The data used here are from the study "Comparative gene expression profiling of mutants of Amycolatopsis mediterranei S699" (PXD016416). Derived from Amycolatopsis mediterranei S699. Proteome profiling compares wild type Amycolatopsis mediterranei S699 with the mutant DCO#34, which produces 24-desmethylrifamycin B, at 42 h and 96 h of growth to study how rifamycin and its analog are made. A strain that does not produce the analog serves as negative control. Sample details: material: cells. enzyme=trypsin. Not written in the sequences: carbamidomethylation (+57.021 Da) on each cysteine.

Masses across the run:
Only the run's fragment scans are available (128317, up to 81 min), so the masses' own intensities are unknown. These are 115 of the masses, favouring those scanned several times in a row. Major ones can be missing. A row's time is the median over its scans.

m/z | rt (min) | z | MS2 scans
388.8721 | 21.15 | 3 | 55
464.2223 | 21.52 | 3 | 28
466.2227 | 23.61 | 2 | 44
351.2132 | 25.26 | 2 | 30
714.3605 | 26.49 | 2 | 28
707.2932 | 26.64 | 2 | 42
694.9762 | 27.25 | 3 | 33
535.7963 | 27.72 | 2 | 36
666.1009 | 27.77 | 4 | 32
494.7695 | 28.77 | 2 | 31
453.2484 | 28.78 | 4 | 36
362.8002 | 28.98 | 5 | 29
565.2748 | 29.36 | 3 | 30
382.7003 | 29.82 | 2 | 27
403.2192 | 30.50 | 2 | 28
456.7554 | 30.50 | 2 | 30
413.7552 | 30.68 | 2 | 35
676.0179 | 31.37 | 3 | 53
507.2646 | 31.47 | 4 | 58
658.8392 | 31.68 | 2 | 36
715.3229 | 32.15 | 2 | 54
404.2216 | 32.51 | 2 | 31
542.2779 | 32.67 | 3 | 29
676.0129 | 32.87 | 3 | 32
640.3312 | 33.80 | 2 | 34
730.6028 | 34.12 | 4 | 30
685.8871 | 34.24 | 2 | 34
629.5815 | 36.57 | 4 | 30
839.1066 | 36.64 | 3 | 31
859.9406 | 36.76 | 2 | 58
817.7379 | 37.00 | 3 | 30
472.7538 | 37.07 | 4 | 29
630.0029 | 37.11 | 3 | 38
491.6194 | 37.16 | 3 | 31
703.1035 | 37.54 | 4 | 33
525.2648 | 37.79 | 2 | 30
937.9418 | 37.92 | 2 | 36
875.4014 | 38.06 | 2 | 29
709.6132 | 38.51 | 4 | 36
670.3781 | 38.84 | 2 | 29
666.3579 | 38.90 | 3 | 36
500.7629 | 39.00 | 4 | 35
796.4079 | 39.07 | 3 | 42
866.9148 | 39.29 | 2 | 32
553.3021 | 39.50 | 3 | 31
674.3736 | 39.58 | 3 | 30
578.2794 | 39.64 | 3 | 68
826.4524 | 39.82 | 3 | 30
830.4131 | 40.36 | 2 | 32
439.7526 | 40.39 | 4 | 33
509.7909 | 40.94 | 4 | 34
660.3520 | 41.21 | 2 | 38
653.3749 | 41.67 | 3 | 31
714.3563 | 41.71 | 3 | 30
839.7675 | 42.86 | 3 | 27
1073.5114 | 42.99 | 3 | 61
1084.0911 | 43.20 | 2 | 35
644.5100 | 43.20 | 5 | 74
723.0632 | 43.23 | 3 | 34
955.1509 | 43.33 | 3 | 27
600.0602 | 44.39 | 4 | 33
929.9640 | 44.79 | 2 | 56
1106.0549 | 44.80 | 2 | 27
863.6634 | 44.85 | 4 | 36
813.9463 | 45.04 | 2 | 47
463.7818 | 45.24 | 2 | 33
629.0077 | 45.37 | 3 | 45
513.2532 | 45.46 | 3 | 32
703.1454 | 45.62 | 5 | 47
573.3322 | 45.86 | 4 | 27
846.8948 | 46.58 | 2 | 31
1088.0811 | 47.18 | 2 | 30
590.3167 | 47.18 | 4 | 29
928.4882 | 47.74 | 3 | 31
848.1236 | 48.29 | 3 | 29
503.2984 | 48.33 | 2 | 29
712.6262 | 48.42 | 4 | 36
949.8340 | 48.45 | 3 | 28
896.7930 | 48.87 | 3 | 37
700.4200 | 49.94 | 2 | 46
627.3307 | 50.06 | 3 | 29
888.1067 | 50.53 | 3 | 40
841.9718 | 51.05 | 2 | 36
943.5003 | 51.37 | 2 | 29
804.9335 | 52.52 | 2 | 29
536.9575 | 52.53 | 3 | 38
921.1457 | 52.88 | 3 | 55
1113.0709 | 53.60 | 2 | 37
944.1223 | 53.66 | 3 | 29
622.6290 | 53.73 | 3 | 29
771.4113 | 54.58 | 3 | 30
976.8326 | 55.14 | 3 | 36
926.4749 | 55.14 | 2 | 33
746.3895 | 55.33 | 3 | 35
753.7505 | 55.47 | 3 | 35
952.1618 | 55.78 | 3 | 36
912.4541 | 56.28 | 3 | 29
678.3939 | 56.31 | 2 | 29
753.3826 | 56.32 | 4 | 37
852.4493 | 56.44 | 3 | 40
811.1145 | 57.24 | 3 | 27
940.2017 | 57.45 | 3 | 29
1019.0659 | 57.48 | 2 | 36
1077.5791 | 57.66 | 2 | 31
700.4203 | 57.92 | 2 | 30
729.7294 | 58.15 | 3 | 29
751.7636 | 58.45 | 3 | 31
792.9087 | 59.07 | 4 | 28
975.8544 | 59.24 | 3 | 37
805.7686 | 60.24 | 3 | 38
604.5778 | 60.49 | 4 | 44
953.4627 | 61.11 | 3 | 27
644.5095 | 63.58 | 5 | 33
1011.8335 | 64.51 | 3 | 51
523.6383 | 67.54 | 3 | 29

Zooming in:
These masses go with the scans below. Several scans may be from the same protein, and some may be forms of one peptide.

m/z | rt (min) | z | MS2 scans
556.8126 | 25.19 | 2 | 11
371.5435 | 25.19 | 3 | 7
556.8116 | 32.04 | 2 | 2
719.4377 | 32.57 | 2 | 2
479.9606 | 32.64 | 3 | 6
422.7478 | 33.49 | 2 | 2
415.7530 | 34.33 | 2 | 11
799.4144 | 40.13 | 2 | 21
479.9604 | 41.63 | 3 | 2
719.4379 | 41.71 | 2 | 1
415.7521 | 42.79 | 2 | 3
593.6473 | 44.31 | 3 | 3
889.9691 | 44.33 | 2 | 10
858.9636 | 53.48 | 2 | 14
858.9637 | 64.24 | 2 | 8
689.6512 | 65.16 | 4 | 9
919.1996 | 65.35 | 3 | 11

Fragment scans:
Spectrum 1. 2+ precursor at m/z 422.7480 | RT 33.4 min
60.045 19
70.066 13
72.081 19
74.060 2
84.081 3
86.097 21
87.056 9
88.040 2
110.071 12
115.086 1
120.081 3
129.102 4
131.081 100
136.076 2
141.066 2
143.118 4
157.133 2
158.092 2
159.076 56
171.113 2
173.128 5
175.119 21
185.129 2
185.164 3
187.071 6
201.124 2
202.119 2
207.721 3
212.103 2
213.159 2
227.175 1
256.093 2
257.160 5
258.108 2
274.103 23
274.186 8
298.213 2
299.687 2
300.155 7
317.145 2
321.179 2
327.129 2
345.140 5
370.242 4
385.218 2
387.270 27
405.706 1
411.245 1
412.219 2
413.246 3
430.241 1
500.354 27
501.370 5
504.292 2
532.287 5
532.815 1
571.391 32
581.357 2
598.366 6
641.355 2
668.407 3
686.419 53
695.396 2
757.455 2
Proposed peptide: SADALLVR - 98%
From: D-3-phosphoglycerate dehydrogenase (RAM_08605, A0A9R0U723)
Labelled peaks: a1 = 60.045 | imm. V = 72.081 | imm. L/I = 86.097 | imm. D = 88.040 | a2 = 131.081 | b2-H2O = 141.066 | int(AL-CO) = 157.133 | y1-NH3 = 158.092 | b2 = 159.076 | y1 = 175.119 | int(AL) = 185.129 | int(LV-CO) = 185.164 | int(AD) = 187.071 | int(LV) = 213.159 | int(LL) = 227.175 | b3-H2O = 256.093 | y2-NH3 = 257.160 | int(ADA) = 258.108 | b3 = 274.103 | y2 = 274.186 | int(ALL) = 298.213 | int(DAL) = 300.155 | a4 = 317.145 | b4-H2O = 327.129 | b4 = 345.140 | y3-NH3 = 370.242 | y3 = 387.270 | y4 = 500.354 | y5 = 571.391 | y6-H2O = 668.407 | y6 = 686.419 | y7 = 757.455

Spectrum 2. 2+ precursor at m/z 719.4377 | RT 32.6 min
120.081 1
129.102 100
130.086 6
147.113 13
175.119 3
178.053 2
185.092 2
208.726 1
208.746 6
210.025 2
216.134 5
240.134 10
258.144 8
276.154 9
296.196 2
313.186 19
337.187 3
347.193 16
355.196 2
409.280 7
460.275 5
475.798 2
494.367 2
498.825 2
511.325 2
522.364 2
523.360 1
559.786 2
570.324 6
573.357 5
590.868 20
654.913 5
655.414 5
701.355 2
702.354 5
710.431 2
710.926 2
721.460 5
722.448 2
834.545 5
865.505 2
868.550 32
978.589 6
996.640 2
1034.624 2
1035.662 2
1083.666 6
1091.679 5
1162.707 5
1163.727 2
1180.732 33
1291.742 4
Proposed peptide: [Acetyl]-SKPSKPVVLIAEK - 99%
From: D-3-phosphoglycerate dehydrogenase (RAM_08605, A0A9R0U723)
Labelled peaks: y1-H2O = 129.102 | y1-NH3 = 130.086 | y1 = 147.113 | int(PS) = 185.092 | int(SK) = 216.134 | b2-H2O = 240.134 | b2 = 258.144 | y2 = 276.154 | int(PVV) = 296.196 | int(KPS) = 313.186 | b3-H2O = 337.187 | y3 = 347.193 | b3 = 355.196 | int(PVVL) = 409.280 | y4 = 460.275 | y9^2 = 498.825 | int(PVVLI) = 522.364 | b5 = 570.324 | y5 = 573.357 | y11^2 = 590.868 | y12^2 = 654.913 | y6-NH3 = 655.414 | precursor-H2O^2 = 710.431 | precursor-NH3^2 = 710.926 | b8 = 865.505 | y8 = 868.550 | b9 = 978.589 | y9 = 996.640 | y10 = 1083.666 | b10 = 1091.679 | b11 = 1162.707 | y11 = 1180.732 | b12 = 1291.742

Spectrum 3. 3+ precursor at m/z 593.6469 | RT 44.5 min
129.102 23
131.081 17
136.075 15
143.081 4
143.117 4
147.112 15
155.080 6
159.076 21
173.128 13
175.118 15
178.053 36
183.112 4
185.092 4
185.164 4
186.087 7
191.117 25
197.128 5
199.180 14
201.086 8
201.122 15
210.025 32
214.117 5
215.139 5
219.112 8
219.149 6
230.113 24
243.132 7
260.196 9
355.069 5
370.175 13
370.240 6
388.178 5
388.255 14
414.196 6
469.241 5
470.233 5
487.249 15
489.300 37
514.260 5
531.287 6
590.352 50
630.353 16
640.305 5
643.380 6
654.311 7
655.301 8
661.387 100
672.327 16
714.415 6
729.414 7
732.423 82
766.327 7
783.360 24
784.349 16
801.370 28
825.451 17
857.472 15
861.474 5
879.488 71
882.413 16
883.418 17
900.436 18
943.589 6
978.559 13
Proposed peptide: SATQVNAEVFAATTQLK - 99%
From: D-3-phosphoglycerate dehydrogenase (RAM_08605, A0A9R0U723)
Labelled peaks: y1-H2O = 129.102 | a2 = 131.081 | int(AA) = 143.081 | y1 = 147.112 | b2 = 159.076 | int(NA) = 186.087 | int(FA-CO) = 191.117 | int(AE) = 201.086 | int(VN) = 214.117 | int(FA) = 219.112 | int(TQ) = 230.113 | y2 = 260.196 | b4-H2O = 370.175 | y3-H2O = 370.240 | b4 = 388.178 | y3 = 388.255 | int(VNAE) = 414.196 | b5-H2O = 469.241 | b5 = 487.249 | y4 = 489.300 | y5 = 590.352 | y6-H2O = 643.380 | b7-H2O = 654.311 | b7-NH3 = 655.301 | y6 = 661.387 | b7 = 672.327 | y7-H2O = 714.415 | y7 = 732.423 | b8-H2O = 783.360 | b8-NH3 = 784.349 | b8 = 801.370 | y8-H2O = 861.474 | y8 = 879.488 | b9-NH3 = 883.418 | b9 = 900.436 | y9 = 978.559

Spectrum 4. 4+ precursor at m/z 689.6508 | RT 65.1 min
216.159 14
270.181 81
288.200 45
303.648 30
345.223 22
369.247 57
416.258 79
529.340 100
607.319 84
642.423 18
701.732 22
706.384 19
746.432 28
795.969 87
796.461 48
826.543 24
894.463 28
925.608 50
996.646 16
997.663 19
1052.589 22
Proposed peptide: GVLVVNAPTSNIVSAAEHAVALLLAVAR - 90%
From: D-3-phosphoglycerate dehydrogenase (RAM_08605, A0A9R0U723)
Labelled peaks: b3 = 270.181 | y3 = 345.223 | b4 = 369.247 | y4 = 416.258 | y5 = 529.340 | y6 = 642.423 | y21^3 = 701.732 | y15^2 = 746.432 | y16^2 = 795.969 | y24^3 = 796.461 | y8 = 826.543 | y9 = 925.608 | y10 = 996.646 | b11 = 1052.589

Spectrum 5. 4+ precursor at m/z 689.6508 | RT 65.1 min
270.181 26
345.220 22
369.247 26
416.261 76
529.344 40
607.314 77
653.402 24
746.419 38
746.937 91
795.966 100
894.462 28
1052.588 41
Same precursor as scan 4 and at about the same time. Shared peaks include scan 4's b3, b4, b11, y3, y4, y5 and y16^2.
Proposed peptide: GVLVVNAPTSNIVSAAEHAVALLLAVAR - 90%
From: D-3-phosphoglycerate dehydrogenase (RAM_08605, A0A9R0U723)
Labelled peaks: b3 = 270.181 | y3 = 345.220 | b4 = 369.247 | y4 = 416.261 | y5 = 529.344 | b7 = 653.402 | y16^2 = 795.966 | b11 = 1052.588

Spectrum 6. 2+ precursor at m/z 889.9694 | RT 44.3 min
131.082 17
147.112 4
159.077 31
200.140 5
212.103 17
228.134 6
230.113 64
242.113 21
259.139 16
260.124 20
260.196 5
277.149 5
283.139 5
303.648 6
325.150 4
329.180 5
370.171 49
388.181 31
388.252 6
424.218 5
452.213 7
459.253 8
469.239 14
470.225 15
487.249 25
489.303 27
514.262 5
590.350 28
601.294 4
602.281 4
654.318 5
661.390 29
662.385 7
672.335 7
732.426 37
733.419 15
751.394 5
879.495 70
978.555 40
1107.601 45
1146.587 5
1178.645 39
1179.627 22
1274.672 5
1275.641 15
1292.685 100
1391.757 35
The same neutral mass as scan 3, in a different charge state and at about the same time. The peaks in common include scan 3's y2, y3, y4, y5, y6, y7, y8 and y9.
Proposed peptide: SATQVNAEVFAATTQLK - 99%
From: D-3-phosphoglycerate dehydrogenase (RAM_08605, A0A9R0U723)
Labelled peaks: a2 = 131.082 | y1 = 147.112 | b2 = 159.077 | int(QV-CO) = 200.140 | int(TQ-H2O) = 212.103 | int(QV) = 228.134 | int(TQ) = 230.113 | b3-H2O = 242.113 | b3 = 260.124 | y2 = 260.196 | int(TQV) = 329.180 | b4-H2O = 370.171 | b4 = 388.181 | y3 = 388.252 | a5 = 459.253 | b5-H2O = 469.239 | b5-NH3 = 470.225 | b5 = 487.249 | y4 = 489.303 | y5 = 590.350 | b6 = 601.294 | b7-H2O = 654.318 | y6 = 661.390 | b7 = 672.335 | y7 = 732.426 | y14-H2O^2 = 751.394 | y8 = 879.495 | y9 = 978.555 | y10 = 1107.601 | y11 = 1178.645 | y12-H2O = 1274.672 | y12-NH3 = 1275.641 | y12 = 1292.685 | y13 = 1391.757

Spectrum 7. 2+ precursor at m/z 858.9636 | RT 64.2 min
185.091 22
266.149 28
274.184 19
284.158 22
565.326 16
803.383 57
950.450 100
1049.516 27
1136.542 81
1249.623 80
Proposed peptide: LAPSVLSVFGDEVEVR - 90%
From: D-3-phosphoglycerate dehydrogenase (RAM_08605, A0A9R0U723)
Labelled peaks: int(PS) = 185.091 | int(PSV-H2O) = 266.149 | y2 = 274.184 | int(PSV) = 284.158 | y7 = 803.383 | y8 = 950.450 | y9 = 1049.516 | y10 = 1136.542 | y11 = 1249.623

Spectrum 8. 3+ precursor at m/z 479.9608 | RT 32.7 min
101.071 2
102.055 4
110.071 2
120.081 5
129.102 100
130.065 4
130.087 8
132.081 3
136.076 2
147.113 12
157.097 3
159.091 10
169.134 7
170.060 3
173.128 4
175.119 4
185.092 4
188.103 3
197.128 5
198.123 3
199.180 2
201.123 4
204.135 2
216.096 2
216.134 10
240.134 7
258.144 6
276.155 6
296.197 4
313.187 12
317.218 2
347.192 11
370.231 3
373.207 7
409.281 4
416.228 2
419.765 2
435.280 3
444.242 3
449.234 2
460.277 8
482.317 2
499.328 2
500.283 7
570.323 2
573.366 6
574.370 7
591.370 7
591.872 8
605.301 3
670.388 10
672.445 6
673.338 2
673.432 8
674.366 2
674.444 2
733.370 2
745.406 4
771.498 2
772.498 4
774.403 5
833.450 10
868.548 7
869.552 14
The same neutral mass as scan 2, at another charge and at about the same time. The peaks in common include scan 2's b2, b5, y1, y2, y3, y4 and y8.
Proposed peptide: [Acetyl]-SKPSKPVVLIAEK - 55%; SKPSK[Acetyl]PVVLIAEK - 45%
The doubt is over which residue is modified.
From: D-3-phosphoglycerate dehydrogenase (RAM_08605, A0A9R0U723)
Labelled peaks for the leading candidate: a1 = 102.055 | y1-H2O = 129.102 | y1-NH3 = 130.087 | y1 = 147.113 | b2-H2O = 240.134 | b2 = 258.144 | y2 = 276.155 | y3 = 347.192 | y4 = 460.277 | b5 = 570.323 | y7 = 771.498 | y8 = 868.548

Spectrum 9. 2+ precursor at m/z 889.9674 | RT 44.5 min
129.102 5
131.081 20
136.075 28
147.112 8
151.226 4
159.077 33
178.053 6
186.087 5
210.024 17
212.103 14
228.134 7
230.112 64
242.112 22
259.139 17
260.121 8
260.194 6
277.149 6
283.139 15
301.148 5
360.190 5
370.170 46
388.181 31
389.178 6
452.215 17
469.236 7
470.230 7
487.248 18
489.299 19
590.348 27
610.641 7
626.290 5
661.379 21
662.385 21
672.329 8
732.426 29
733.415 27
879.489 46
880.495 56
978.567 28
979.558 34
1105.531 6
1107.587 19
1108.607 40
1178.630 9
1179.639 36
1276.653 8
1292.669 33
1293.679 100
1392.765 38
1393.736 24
The same neutral mass as scan 3, in a different charge state and at about the same time. The peaks in common include scan 3's y1, y2, y4, y5, y6, y7, y8 and y9.
Proposed peptide: SATQVNAEVFAATTQLK - 99%
From: D-3-phosphoglycerate dehydrogenase (RAM_08605, A0A9R0U723)
Labelled peaks: y1-H2O = 129.102 | a2 = 131.081 | y1 = 147.112 | b2 = 159.077 | int(NA) = 186.087 | int(TQ-H2O) = 212.103 | int(QV) = 228.134 | int(TQ) = 230.112 | b3-H2O = 242.112 | b3 = 260.121 | y2 = 260.194 | int(ATQ-H2O) = 283.139 | int(ATQ) = 301.148 | b4-H2O = 370.170 | b4 = 388.181 | b5-H2O = 469.236 | b5-NH3 = 470.230 | b5 = 487.248 | y4 = 489.299 | y5 = 590.348 | y6 = 661.379 | b7 = 672.329 | y7 = 732.426 | y8 = 879.489 | y9 = 978.567 | y10 = 1107.587 | y11 = 1178.630 | y12 = 1292.669

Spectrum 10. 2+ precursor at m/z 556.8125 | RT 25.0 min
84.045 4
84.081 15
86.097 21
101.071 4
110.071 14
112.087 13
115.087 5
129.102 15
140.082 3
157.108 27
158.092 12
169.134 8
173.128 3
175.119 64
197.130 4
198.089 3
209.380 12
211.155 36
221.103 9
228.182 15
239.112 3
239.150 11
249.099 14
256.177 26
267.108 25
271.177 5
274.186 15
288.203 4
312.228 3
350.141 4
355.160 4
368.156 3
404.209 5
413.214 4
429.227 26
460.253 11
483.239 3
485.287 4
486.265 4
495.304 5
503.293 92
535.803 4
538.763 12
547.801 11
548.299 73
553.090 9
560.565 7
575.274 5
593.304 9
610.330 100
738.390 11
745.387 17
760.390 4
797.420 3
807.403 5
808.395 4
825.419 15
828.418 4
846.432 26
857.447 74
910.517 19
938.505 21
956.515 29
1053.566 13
Proposed peptide: RVPAADQSLR - 99%
From: D-3-phosphoglycerate dehydrogenase (RAM_08605, A0A9R0U723)
Labelled peaks: imm. Q-NH3 = 84.045 | imm. L/I = 86.097 | imm. Q = 101.071 | imm. R-NH3 = 112.087 | y1-H2O = 157.108 | y1-NH3 = 158.092 | int(VP-CO) = 169.134 | y1 = 175.119 | int(VP) = 197.130 | a2 = 228.182 | b2-NH3 = 239.150 | b2 = 256.177 | y2-NH3 = 271.177 | y2 = 288.203 | int(PAAD) = 355.160 | b8-H2O^2 = 404.209 | b8^2 = 413.214 | y8^2 = 429.227 | y4-H2O = 485.287 | y4-NH3 = 486.265 | b5 = 495.304 | y4 = 503.293 | precursor-H2O^2 = 547.801 | precursor-NH3^2 = 548.299 | b6-NH3 = 593.304 | b6 = 610.330 | b7 = 738.390 | y7 = 760.390 | b8-H2O = 807.403 | b8-NH3 = 808.395 | b8 = 825.419 | y8 = 857.447 | b9 = 938.505 | y9 = 956.515
Likely co-fragmented peptide: EHTGLDGEVR (2+, m/z 556.77): b2 = 267.108 | y2 = 274.186 | b3 = 368.156 | y4 = 460.253 | y5 = 575.274 | y7 = 745.387 | y8 = 846.432

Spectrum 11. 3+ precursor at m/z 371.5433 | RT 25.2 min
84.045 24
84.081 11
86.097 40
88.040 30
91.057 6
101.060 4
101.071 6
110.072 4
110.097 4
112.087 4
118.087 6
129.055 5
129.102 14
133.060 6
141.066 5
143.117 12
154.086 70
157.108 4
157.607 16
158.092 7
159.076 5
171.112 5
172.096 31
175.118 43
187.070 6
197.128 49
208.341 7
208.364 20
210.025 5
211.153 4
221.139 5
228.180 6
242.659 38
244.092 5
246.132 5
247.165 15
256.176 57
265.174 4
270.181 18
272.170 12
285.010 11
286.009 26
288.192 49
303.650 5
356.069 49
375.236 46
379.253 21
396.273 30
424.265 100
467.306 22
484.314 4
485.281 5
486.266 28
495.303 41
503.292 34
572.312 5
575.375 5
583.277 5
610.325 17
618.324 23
Same neutral mass as scan 10, in a different charge state and at about the same time. The peaks in common include scan 10's b2, b5, b6, y1 and y4.
Proposed peptide: RVPAADQSLR - 99%
From: D-3-phosphoglycerate dehydrogenase (RAM_08605, A0A9R0U723)
Labelled peaks: imm. Q-NH3 = 84.045 | imm. L/I = 86.097 | imm. D = 88.040 | imm. Q = 101.071 | imm. R-NH3 = 112.087 | y1-H2O = 157.108 | y1-NH3 = 158.092 | y1 = 175.118 | a2 = 228.180 | b2 = 256.176 | y3 = 375.236 | a4 = 396.273 | b4 = 424.265 | a5 = 467.306 | y4-H2O = 485.281 | y4-NH3 = 486.266 | b5 = 495.303 | y4 = 503.292 | b6 = 610.325 | y5 = 618.324

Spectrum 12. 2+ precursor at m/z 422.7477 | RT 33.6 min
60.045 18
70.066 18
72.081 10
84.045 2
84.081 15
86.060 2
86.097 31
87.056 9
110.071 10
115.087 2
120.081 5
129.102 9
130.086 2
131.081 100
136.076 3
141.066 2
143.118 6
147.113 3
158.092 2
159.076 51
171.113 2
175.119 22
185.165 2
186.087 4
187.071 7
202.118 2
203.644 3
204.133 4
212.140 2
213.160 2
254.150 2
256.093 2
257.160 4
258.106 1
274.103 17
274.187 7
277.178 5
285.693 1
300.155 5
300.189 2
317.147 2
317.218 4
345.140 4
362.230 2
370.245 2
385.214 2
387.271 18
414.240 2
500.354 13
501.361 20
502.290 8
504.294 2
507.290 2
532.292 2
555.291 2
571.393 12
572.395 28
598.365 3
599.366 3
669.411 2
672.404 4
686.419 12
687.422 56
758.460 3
Same precursor as scan 1 and at about the same time. Shared peaks include scan 1's b3, b4, y1, y2, y3, y4, y5 and y6.
Proposed peptide: SADALLVR - 60%; ASDALIVR - 35%
More than one peptide fits the precursor and some of the fragments.
From: D-3-phosphoglycerate dehydrogenase (RAM_08605, A0A9R0U723), if the peptide is right
Labelled peaks for the leading candidate: a1 = 60.045 | imm. V = 72.081 | imm. L/I = 86.097 | a2 = 131.081 | b2-H2O = 141.066 | y1-NH3 = 158.092 | b2 = 159.076 | y1 = 175.119 | int(LV-CO) = 185.165 | int(AD) = 187.071 | int(LV) = 213.160 | b3-H2O = 256.093 | y2-NH3 = 257.160 | int(ADA) = 258.106 | b3 = 274.103 | y2 = 274.187 | int(DAL) = 300.155 | a4 = 317.147 | b4 = 345.140 | y3-NH3 = 370.245 | y3 = 387.271 | y4 = 500.354 | y5 = 571.393 | y6 = 686.419

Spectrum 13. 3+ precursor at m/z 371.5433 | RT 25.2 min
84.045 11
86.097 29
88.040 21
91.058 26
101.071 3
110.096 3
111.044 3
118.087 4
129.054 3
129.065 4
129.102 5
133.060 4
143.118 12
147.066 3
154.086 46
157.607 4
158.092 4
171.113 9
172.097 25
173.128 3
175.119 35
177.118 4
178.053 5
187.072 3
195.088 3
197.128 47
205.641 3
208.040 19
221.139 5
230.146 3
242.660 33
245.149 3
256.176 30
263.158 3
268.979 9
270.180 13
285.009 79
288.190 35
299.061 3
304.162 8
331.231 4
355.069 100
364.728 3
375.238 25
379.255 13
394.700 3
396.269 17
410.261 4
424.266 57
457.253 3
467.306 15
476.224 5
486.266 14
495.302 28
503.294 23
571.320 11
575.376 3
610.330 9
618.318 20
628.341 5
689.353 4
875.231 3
The same precursor as scan 11 and at about the same time. Shared peaks include scan 11's b2, b4, b5, b6, y1, y3, y4 and y5.
Proposed peptide: RVPAADQSLR - 99%
From: D-3-phosphoglycerate dehydrogenase (RAM_08605, A0A9R0U723)
Labelled peaks: imm. Q-NH3 = 84.045 | imm. L/I = 86.097 | imm. D = 88.040 | imm. Q = 101.071 | y1-NH3 = 158.092 | y1 = 175.119 | b3^2 = 177.118 | b2 = 256.176 | y3 = 375.238 | a4 = 396.269 | b4 = 424.266 | a5 = 467.306 | y4-NH3 = 486.266 | b5 = 495.302 | y4 = 503.294 | b6 = 610.330 | y5 = 618.318 | y6 = 689.353

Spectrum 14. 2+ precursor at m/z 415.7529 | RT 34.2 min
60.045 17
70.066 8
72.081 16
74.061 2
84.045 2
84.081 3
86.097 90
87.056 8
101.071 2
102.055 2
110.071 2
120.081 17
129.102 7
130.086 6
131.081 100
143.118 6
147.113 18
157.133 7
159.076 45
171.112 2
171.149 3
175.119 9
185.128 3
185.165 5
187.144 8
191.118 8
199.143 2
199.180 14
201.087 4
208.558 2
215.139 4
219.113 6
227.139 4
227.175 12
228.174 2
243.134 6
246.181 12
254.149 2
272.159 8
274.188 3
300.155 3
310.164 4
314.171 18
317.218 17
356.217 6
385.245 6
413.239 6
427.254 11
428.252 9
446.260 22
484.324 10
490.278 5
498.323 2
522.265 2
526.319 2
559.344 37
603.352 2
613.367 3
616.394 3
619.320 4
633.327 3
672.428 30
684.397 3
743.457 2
Proposed peptide: SALLEAVK - 99%
From: D-3-phosphoglycerate dehydrogenase (RAM_08605, A0A9R0U723)
Labelled peaks: a1 = 60.045 | imm. V = 72.081 | imm. E-H2O = 84.045 | imm. K-NH3 = 84.081 | imm. L/I = 86.097 | imm. E = 102.055 | y1-H2O = 129.102 | y1-NH3 = 130.086 | a2 = 131.081 | int(AV-CO) = 143.118 | y1 = 147.113 | int(AL-CO) = 157.133 | b2 = 159.076 | int(AV) = 171.112 | int(AL) = 185.128 | int(LL-CO) = 199.180 | int(EA) = 201.087 | int(LE-CO) = 215.139 | int(LL) = 227.175 | int(LE) = 243.134 | y2 = 246.181 | b3-H2O = 254.149 | b3 = 272.159 | int(EAV) = 300.155 | int(LEA) = 314.171 | y3 = 317.218 | int(LLE) = 356.217 | b4 = 385.245 | int(LEAV) = 413.239 | int(ALLE) = 427.254 | y4-H2O = 428.252 | y4 = 446.260 | y5 = 559.344 | y6 = 672.428 | b7 = 684.397

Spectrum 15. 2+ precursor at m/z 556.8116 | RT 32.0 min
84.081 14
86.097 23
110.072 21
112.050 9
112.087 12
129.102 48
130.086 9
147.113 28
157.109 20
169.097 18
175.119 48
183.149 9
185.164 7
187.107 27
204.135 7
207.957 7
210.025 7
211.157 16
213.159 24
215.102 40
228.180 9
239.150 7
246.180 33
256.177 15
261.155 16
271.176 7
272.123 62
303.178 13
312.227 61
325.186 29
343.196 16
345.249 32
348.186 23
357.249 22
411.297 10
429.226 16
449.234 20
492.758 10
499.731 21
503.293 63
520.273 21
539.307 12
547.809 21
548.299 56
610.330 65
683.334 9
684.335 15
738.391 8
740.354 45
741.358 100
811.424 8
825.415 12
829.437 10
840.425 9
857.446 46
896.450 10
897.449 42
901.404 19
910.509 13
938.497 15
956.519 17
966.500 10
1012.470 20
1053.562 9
Same neutral mass as scan 11, in a different charge state, but 7 min later. The peaks in common include that scan's b2, b6, y1 and y4.
Proposed peptide: RVPAADQSLR - 99%
From: D-3-phosphoglycerate dehydrogenase (RAM_08605, A0A9R0U723)
Labelled peaks: imm. L/I = 86.097 | imm. R-NH3 = 112.087 | y1-H2O = 157.109 | y1 = 175.119 | a2 = 228.180 | b2-NH3 = 239.150 | b2 = 256.177 | y2-NH3 = 271.176 | y8^2 = 429.226 | y4 = 503.293 | precursor-H2O^2 = 547.809 | precursor-NH3^2 = 548.299 | b6 = 610.330 | b7 = 738.391 | b8 = 825.415 | y8-NH3 = 840.425 | y8 = 857.446 | a9 = 910.509 | b9 = 938.497 | y9 = 956.519
Likely co-fragmented peptide: VDGVGYATSGGK (2+, m/z 555.78): y1 = 147.113 | y2 = 204.135 | b2 = 215.102 | y3 = 261.155 | b3 = 272.123 | y4 = 348.186 | y5 = 449.234 | y6 = 520.273 | y7 = 683.334 | y8 = 740.354 | y10 = 896.450

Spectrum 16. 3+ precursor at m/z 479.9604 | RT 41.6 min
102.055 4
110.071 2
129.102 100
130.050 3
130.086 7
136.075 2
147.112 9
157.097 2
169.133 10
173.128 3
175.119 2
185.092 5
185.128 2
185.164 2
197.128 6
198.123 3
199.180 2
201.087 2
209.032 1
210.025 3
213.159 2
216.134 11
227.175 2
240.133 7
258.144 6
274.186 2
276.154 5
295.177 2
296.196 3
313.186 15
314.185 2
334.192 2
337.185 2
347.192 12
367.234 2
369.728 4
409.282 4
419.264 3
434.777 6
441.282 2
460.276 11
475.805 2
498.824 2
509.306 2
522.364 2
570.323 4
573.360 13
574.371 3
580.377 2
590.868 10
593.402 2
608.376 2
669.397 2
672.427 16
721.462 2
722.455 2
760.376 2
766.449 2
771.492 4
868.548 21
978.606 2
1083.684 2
The same neutral mass as scan 2, at another charge, but 9 min later. Recurring here: scan 2's y2, y3, y4, y5, y8, y9^2, y10 and y11^2.
Proposed peptide: [Acetyl]-SKPSKPVVLIAEK - 99%
From: D-3-phosphoglycerate dehydrogenase (RAM_08605, A0A9R0U723)
Labelled peaks: a1 = 102.055 | y1-H2O = 129.102 | b1 = 130.050 | y1-NH3 = 130.086 | y1 = 147.112 | int(PS-CO) = 157.097 | int(PV-CO) = 169.133 | int(PS) = 185.092 | int(IA) = 185.128 | int(VL-CO) = 185.164 | int(PV) = 197.128 | int(SK-H2O) = 198.123 | int(LI-CO) = 199.180 | int(AE) = 201.087 | int(VL) = 213.159 | int(SK) = 216.134 | int(LI) = 227.175 | b2-H2O = 240.133 | b2 = 258.144 | y2 = 276.154 | int(KPS-H2O) = 295.177 | int(PVV) = 296.196 | int(KPS) = 313.186 | b6^2 = 334.192 | b3-H2O = 337.185 | y3 = 347.192 | int(PVVL) = 409.282 | y8^2 = 434.777 | int(KPSK) = 441.282 | y4 = 460.276 | y9^2 = 498.824 | int(PSKPV) = 509.306 | int(PVVLI) = 522.364 | b5 = 570.323 | y5 = 573.360 | y11^2 = 590.868 | int(PVVLIA) = 593.402 | int(PSKPVV) = 608.376 | y6 = 672.427 | b7 = 766.449 | y7 = 771.492 | y8 = 868.548 | b9 = 978.606 | y10 = 1083.684

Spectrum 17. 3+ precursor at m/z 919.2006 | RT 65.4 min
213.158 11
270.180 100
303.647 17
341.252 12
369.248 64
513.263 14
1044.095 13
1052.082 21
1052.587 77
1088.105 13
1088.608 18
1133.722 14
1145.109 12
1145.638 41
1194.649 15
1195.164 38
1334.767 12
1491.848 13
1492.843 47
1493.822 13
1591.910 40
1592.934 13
Same neutral mass as scan 4, in a different charge state and at about the same time. Shared peaks include scan 4's b3, b4 and b11.
Proposed peptide: GVLVVNAPTSNIVSAAEHAVALLLAVAR - 90%
From: D-3-phosphoglycerate dehydrogenase (RAM_08605, A0A9R0U723)
Labelled peaks: int(VL) = 213.158 | b3 = 270.180 | a4 = 341.252 | b4 = 369.248 | int(PTSNI) = 513.263 | y21^2 = 1052.082 | b11 = 1052.587 | y11 = 1133.722 | y15 = 1491.848 | b16 = 1493.822

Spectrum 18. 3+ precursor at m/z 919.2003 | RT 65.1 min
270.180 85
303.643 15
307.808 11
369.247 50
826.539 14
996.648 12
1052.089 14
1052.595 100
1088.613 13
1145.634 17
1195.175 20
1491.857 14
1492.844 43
The same precursor as scan 17 and at about the same time. Recurring here: scan 17's b3, b4, y15 and y21^2.
Proposed peptide: GVLVVNAPTSNIVSAAEHAVALLLAVAR - 60%
From: D-3-phosphoglycerate dehydrogenase (RAM_08605, A0A9R0U723), if the peptide is right
Labelled peaks: b3 = 270.180 | b4 = 369.247 | y8 = 826.539 | y10 = 996.648 | y21^2 = 1052.089 | y15 = 1491.857

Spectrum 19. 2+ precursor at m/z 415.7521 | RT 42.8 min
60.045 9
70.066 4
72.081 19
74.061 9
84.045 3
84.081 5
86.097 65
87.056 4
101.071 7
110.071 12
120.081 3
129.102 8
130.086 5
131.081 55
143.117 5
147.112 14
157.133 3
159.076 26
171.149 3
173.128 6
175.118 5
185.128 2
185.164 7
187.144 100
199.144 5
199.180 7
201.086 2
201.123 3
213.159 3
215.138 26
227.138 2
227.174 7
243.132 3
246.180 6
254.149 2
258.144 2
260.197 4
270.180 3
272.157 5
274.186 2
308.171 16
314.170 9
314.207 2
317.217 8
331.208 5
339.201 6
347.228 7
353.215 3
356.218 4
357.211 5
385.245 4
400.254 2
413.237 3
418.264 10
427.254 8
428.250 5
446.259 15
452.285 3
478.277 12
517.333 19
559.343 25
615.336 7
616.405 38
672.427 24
The same precursor as scan 14, but 9 min later. The peaks in common include that scan's b3, b4, y1, y2, y3, y4, y5 and y6.
Proposed peptide: SALLEAVK - 99%
From: D-3-phosphoglycerate dehydrogenase (RAM_08605, A0A9R0U723)
Labelled peaks: a1 = 60.045 | imm. V = 72.081 | imm. E-H2O = 84.045 | imm. K-NH3 = 84.081 | imm. L/I = 86.097 | y1-H2O = 129.102 | y1-NH3 = 130.086 | a2 = 131.081 | y1 = 147.112 | int(AL-CO) = 157.133 | b2 = 159.076 | int(AL) = 185.128 | int(LL-CO) = 199.180 | int(EA) = 201.086 | int(LL) = 227.174 | int(LE) = 243.132 | y2 = 246.180 | b3-H2O = 254.149 | b3 = 272.157 | int(LEA) = 314.170 | y3 = 317.217 | int(LLE) = 356.218 | b4 = 385.245 | int(LEAV) = 413.237 | int(ALLE) = 427.254 | y4-H2O = 428.250 | y4 = 446.259 | y5 = 559.343 | y6 = 672.427
Likely co-fragmented peptide: TLVVASIK (2+, m/z 415.77): b2 = 215.138 | y2 = 260.197 | b3 = 314.207 | y3 = 347.228 | y4 = 418.264 | y5 = 517.333 | y6 = 616.405

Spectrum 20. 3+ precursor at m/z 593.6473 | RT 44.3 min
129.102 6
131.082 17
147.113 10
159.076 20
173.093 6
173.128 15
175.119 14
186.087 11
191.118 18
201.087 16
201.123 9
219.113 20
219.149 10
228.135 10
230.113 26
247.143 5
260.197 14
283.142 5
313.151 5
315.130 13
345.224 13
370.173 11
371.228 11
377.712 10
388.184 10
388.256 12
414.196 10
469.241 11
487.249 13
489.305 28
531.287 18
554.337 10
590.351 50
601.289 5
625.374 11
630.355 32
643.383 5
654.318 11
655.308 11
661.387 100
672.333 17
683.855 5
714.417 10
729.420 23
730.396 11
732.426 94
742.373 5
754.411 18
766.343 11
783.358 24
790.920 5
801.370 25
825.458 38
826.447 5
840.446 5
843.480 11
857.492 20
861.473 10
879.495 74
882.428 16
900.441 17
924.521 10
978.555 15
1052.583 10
Same neutral mass as scan 9, in a different charge state and at about the same time. Recurring here: that scan's y1, y2, y4, y5, y6, y7, y8 and y9.
Proposed peptide: SATQVNAEVFAATTQLK - 99%
From: D-3-phosphoglycerate dehydrogenase (RAM_08605, A0A9R0U723)
Labelled peaks: y1-H2O = 129.102 | a2 = 131.082 | y1 = 147.113 | b2 = 159.076 | int(AT) = 173.093 | int(NA) = 186.087 | int(FA-CO) = 191.118 | int(AE) = 201.087 | int(FA) = 219.113 | int(VF-CO) = 219.149 | int(QV) = 228.135 | int(TQ) = 230.113 | int(VF) = 247.143 | y2 = 260.197 | int(NAE) = 315.130 | b4-H2O = 370.173 | y3-NH3 = 371.228 | b4 = 388.184 | y3 = 388.256 | int(VNAE) = 414.196 | b5-H2O = 469.241 | b5 = 487.249 | y4 = 489.305 | y5 = 590.351 | b6 = 601.289 | y6-H2O = 643.383 | b7-H2O = 654.318 | b7-NH3 = 655.308 | y6 = 661.387 | b7 = 672.333 | y7-H2O = 714.417 | y7 = 732.426 | b8-H2O = 783.358 | b8 = 801.370 | y8-H2O = 861.473 | y8 = 879.495 | b9-H2O = 882.428 | b9 = 900.441 | y9 = 978.555

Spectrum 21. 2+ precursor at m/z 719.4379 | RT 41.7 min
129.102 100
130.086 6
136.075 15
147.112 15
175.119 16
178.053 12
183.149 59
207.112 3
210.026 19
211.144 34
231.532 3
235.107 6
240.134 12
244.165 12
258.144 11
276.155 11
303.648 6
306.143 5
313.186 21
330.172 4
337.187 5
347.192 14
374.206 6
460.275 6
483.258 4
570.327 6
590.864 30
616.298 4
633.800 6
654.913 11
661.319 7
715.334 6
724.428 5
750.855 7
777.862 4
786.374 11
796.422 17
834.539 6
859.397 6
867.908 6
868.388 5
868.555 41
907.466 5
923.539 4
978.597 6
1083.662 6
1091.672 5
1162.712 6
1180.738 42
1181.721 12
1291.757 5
Same precursor as scan 2, but 9 min later. Shared peaks include scan 2's y2, y3, y4, y8, y10, y11, y11^2 and y12^2.
Proposed peptide: [Acetyl]-SKPSKPVVLIAEK - 99%
From: D-3-phosphoglycerate dehydrogenase (RAM_08605, A0A9R0U723)
Labelled peaks: y1-H2O = 129.102 | y1-NH3 = 130.086 | y1 = 147.112 | b2-H2O = 240.134 | b2 = 258.144 | y2 = 276.155 | int(KPS) = 313.186 | b3-H2O = 337.187 | y3 = 347.192 | y4 = 460.275 | b5 = 570.327 | y11^2 = 590.864 | y12^2 = 654.913 | y8 = 868.555 | b9 = 978.597 | y10 = 1083.662 | b10 = 1091.672 | b11 = 1162.712 | y11 = 1180.738 | b12 = 1291.757

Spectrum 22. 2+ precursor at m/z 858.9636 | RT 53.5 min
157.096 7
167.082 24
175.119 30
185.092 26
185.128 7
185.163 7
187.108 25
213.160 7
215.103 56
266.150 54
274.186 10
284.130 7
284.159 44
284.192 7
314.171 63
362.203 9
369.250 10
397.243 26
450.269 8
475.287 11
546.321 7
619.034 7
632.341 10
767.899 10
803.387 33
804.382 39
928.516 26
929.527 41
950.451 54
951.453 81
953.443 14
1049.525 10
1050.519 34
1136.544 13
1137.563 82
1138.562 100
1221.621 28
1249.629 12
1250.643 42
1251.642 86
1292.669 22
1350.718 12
The same precursor as scan 7, but 11 min earlier. The peaks in common include scan 7's y2, y7, y8, y9, y10 and y11.
Proposed peptide: LAPSVLSVFGDEVEVR - 90%
From: D-3-phosphoglycerate dehydrogenase (RAM_08605, A0A9R0U723)
Labelled peaks: y1 = 175.119 | b2 = 185.128 | y2 = 274.186 | b5-H2O = 450.269 | y7 = 803.387 | y8 = 950.451 | y9 = 1049.525 | y10 = 1136.544 | y11 = 1249.629
Likely co-fragmented peptide: DVVIAYEPVWAIGTGK (2+, m/z 859.46): b2 = 215.103 | b3 = 314.171 | y4 = 362.203 | y5 = 475.287 | y6 = 546.321 | y9 = 928.516

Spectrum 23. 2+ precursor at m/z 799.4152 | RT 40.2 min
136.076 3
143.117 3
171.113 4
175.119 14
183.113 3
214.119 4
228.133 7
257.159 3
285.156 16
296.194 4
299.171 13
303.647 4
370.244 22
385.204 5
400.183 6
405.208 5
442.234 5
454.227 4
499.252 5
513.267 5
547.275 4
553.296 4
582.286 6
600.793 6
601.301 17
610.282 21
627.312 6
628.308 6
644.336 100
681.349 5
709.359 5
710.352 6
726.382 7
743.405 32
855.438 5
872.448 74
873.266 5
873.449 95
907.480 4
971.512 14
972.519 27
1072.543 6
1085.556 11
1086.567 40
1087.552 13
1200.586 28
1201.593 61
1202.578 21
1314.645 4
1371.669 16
Proposed peptide: AGVGLDNVEVPAATER - 99%
From: D-3-phosphoglycerate dehydrogenase (RAM_08605, A0A9R0U723)
Labelled peaks: int(GL-CO) = 143.117 | int(GL) = 171.113 | y1 = 175.119 | int(NV) = 214.119 | b3 = 228.133 | a4 = 257.159 | b4 = 285.156 | int(GLDN) = 400.183 | y3 = 405.208 | b6 = 513.267 | y11^2 = 600.793 | b7-NH3 = 610.282 | b7 = 627.312 | y6 = 644.336 | b8-NH3 = 709.359 | b8 = 726.382 | y7 = 743.405 | y8 = 872.448 | y9 = 971.512 | y10 = 1085.556 | y11 = 1200.586

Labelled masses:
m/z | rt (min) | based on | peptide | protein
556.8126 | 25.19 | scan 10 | RVPAADQSLR | D-3-phosphoglycerate dehydrogenase (A0A9R0U723)
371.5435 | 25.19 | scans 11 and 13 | RVPAADQSLR | D-3-phosphoglycerate dehydrogenase (A0A9R0U723)
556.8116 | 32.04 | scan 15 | RVPAADQSLR | D-3-phosphoglycerate dehydrogenase (A0A9R0U723)
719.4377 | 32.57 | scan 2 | [Acetyl]-SKPSKPVVLIAEK | D-3-phosphoglycerate dehydrogenase (A0A9R0U723)
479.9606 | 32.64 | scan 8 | [Acetyl]-SKPSKPVVLIAEK (site uncertain) | D-3-phosphoglycerate dehydrogenase (A0A9R0U723)
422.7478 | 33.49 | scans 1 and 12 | SADALLVR | D-3-phosphoglycerate dehydrogenase (A0A9R0U723)
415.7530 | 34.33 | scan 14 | SALLEAVK | D-3-phosphoglycerate dehydrogenase (A0A9R0U723)
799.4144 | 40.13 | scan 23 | AGVGLDNVEVPAATER | D-3-phosphoglycerate dehydrogenase (A0A9R0U723)
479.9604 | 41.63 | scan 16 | [Acetyl]-SKPSKPVVLIAEK | D-3-phosphoglycerate dehydrogenase (A0A9R0U723)
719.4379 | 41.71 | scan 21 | [Acetyl]-SKPSKPVVLIAEK | D-3-phosphoglycerate dehydrogenase (A0A9R0U723)
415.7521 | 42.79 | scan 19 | SALLEAVK | D-3-phosphoglycerate dehydrogenase (A0A9R0U723)
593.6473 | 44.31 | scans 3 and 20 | SATQVNAEVFAATTQLK | D-3-phosphoglycerate dehydrogenase (A0A9R0U723)
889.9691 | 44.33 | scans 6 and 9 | SATQVNAEVFAATTQLK | D-3-phosphoglycerate dehydrogenase (A0A9R0U723)
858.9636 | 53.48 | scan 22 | LAPSVLSVFGDEVEVR | D-3-phosphoglycerate dehydrogenase (A0A9R0U723)
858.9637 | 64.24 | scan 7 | LAPSVLSVFGDEVEVR | D-3-phosphoglycerate dehydrogenase (A0A9R0U723)
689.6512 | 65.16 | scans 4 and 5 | GVLVVNAPTSNIVSAAEHAVALLLAVAR | D-3-phosphoglycerate dehydrogenase (A0A9R0U723)
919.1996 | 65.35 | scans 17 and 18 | GVLVVNAPTSNIVSAAEHAVALLLAVAR | D-3-phosphoglycerate dehydrogenase (A0A9R0U723)

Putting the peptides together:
- Scans 1, 2, 3, 4, 5, 6, 7, 8, 9, 10, 11, 13, 14, 15, 16, 17, 19, 20, 21, 22 and 23: 8 peptides of D-3-phosphoglycerate dehydrogenase (RAM_08605, A0A9R0U723). These scans cover residues 2-30, 38-70 and 75-128 of its 532 residues. Scans 12 and 18 may belong here too.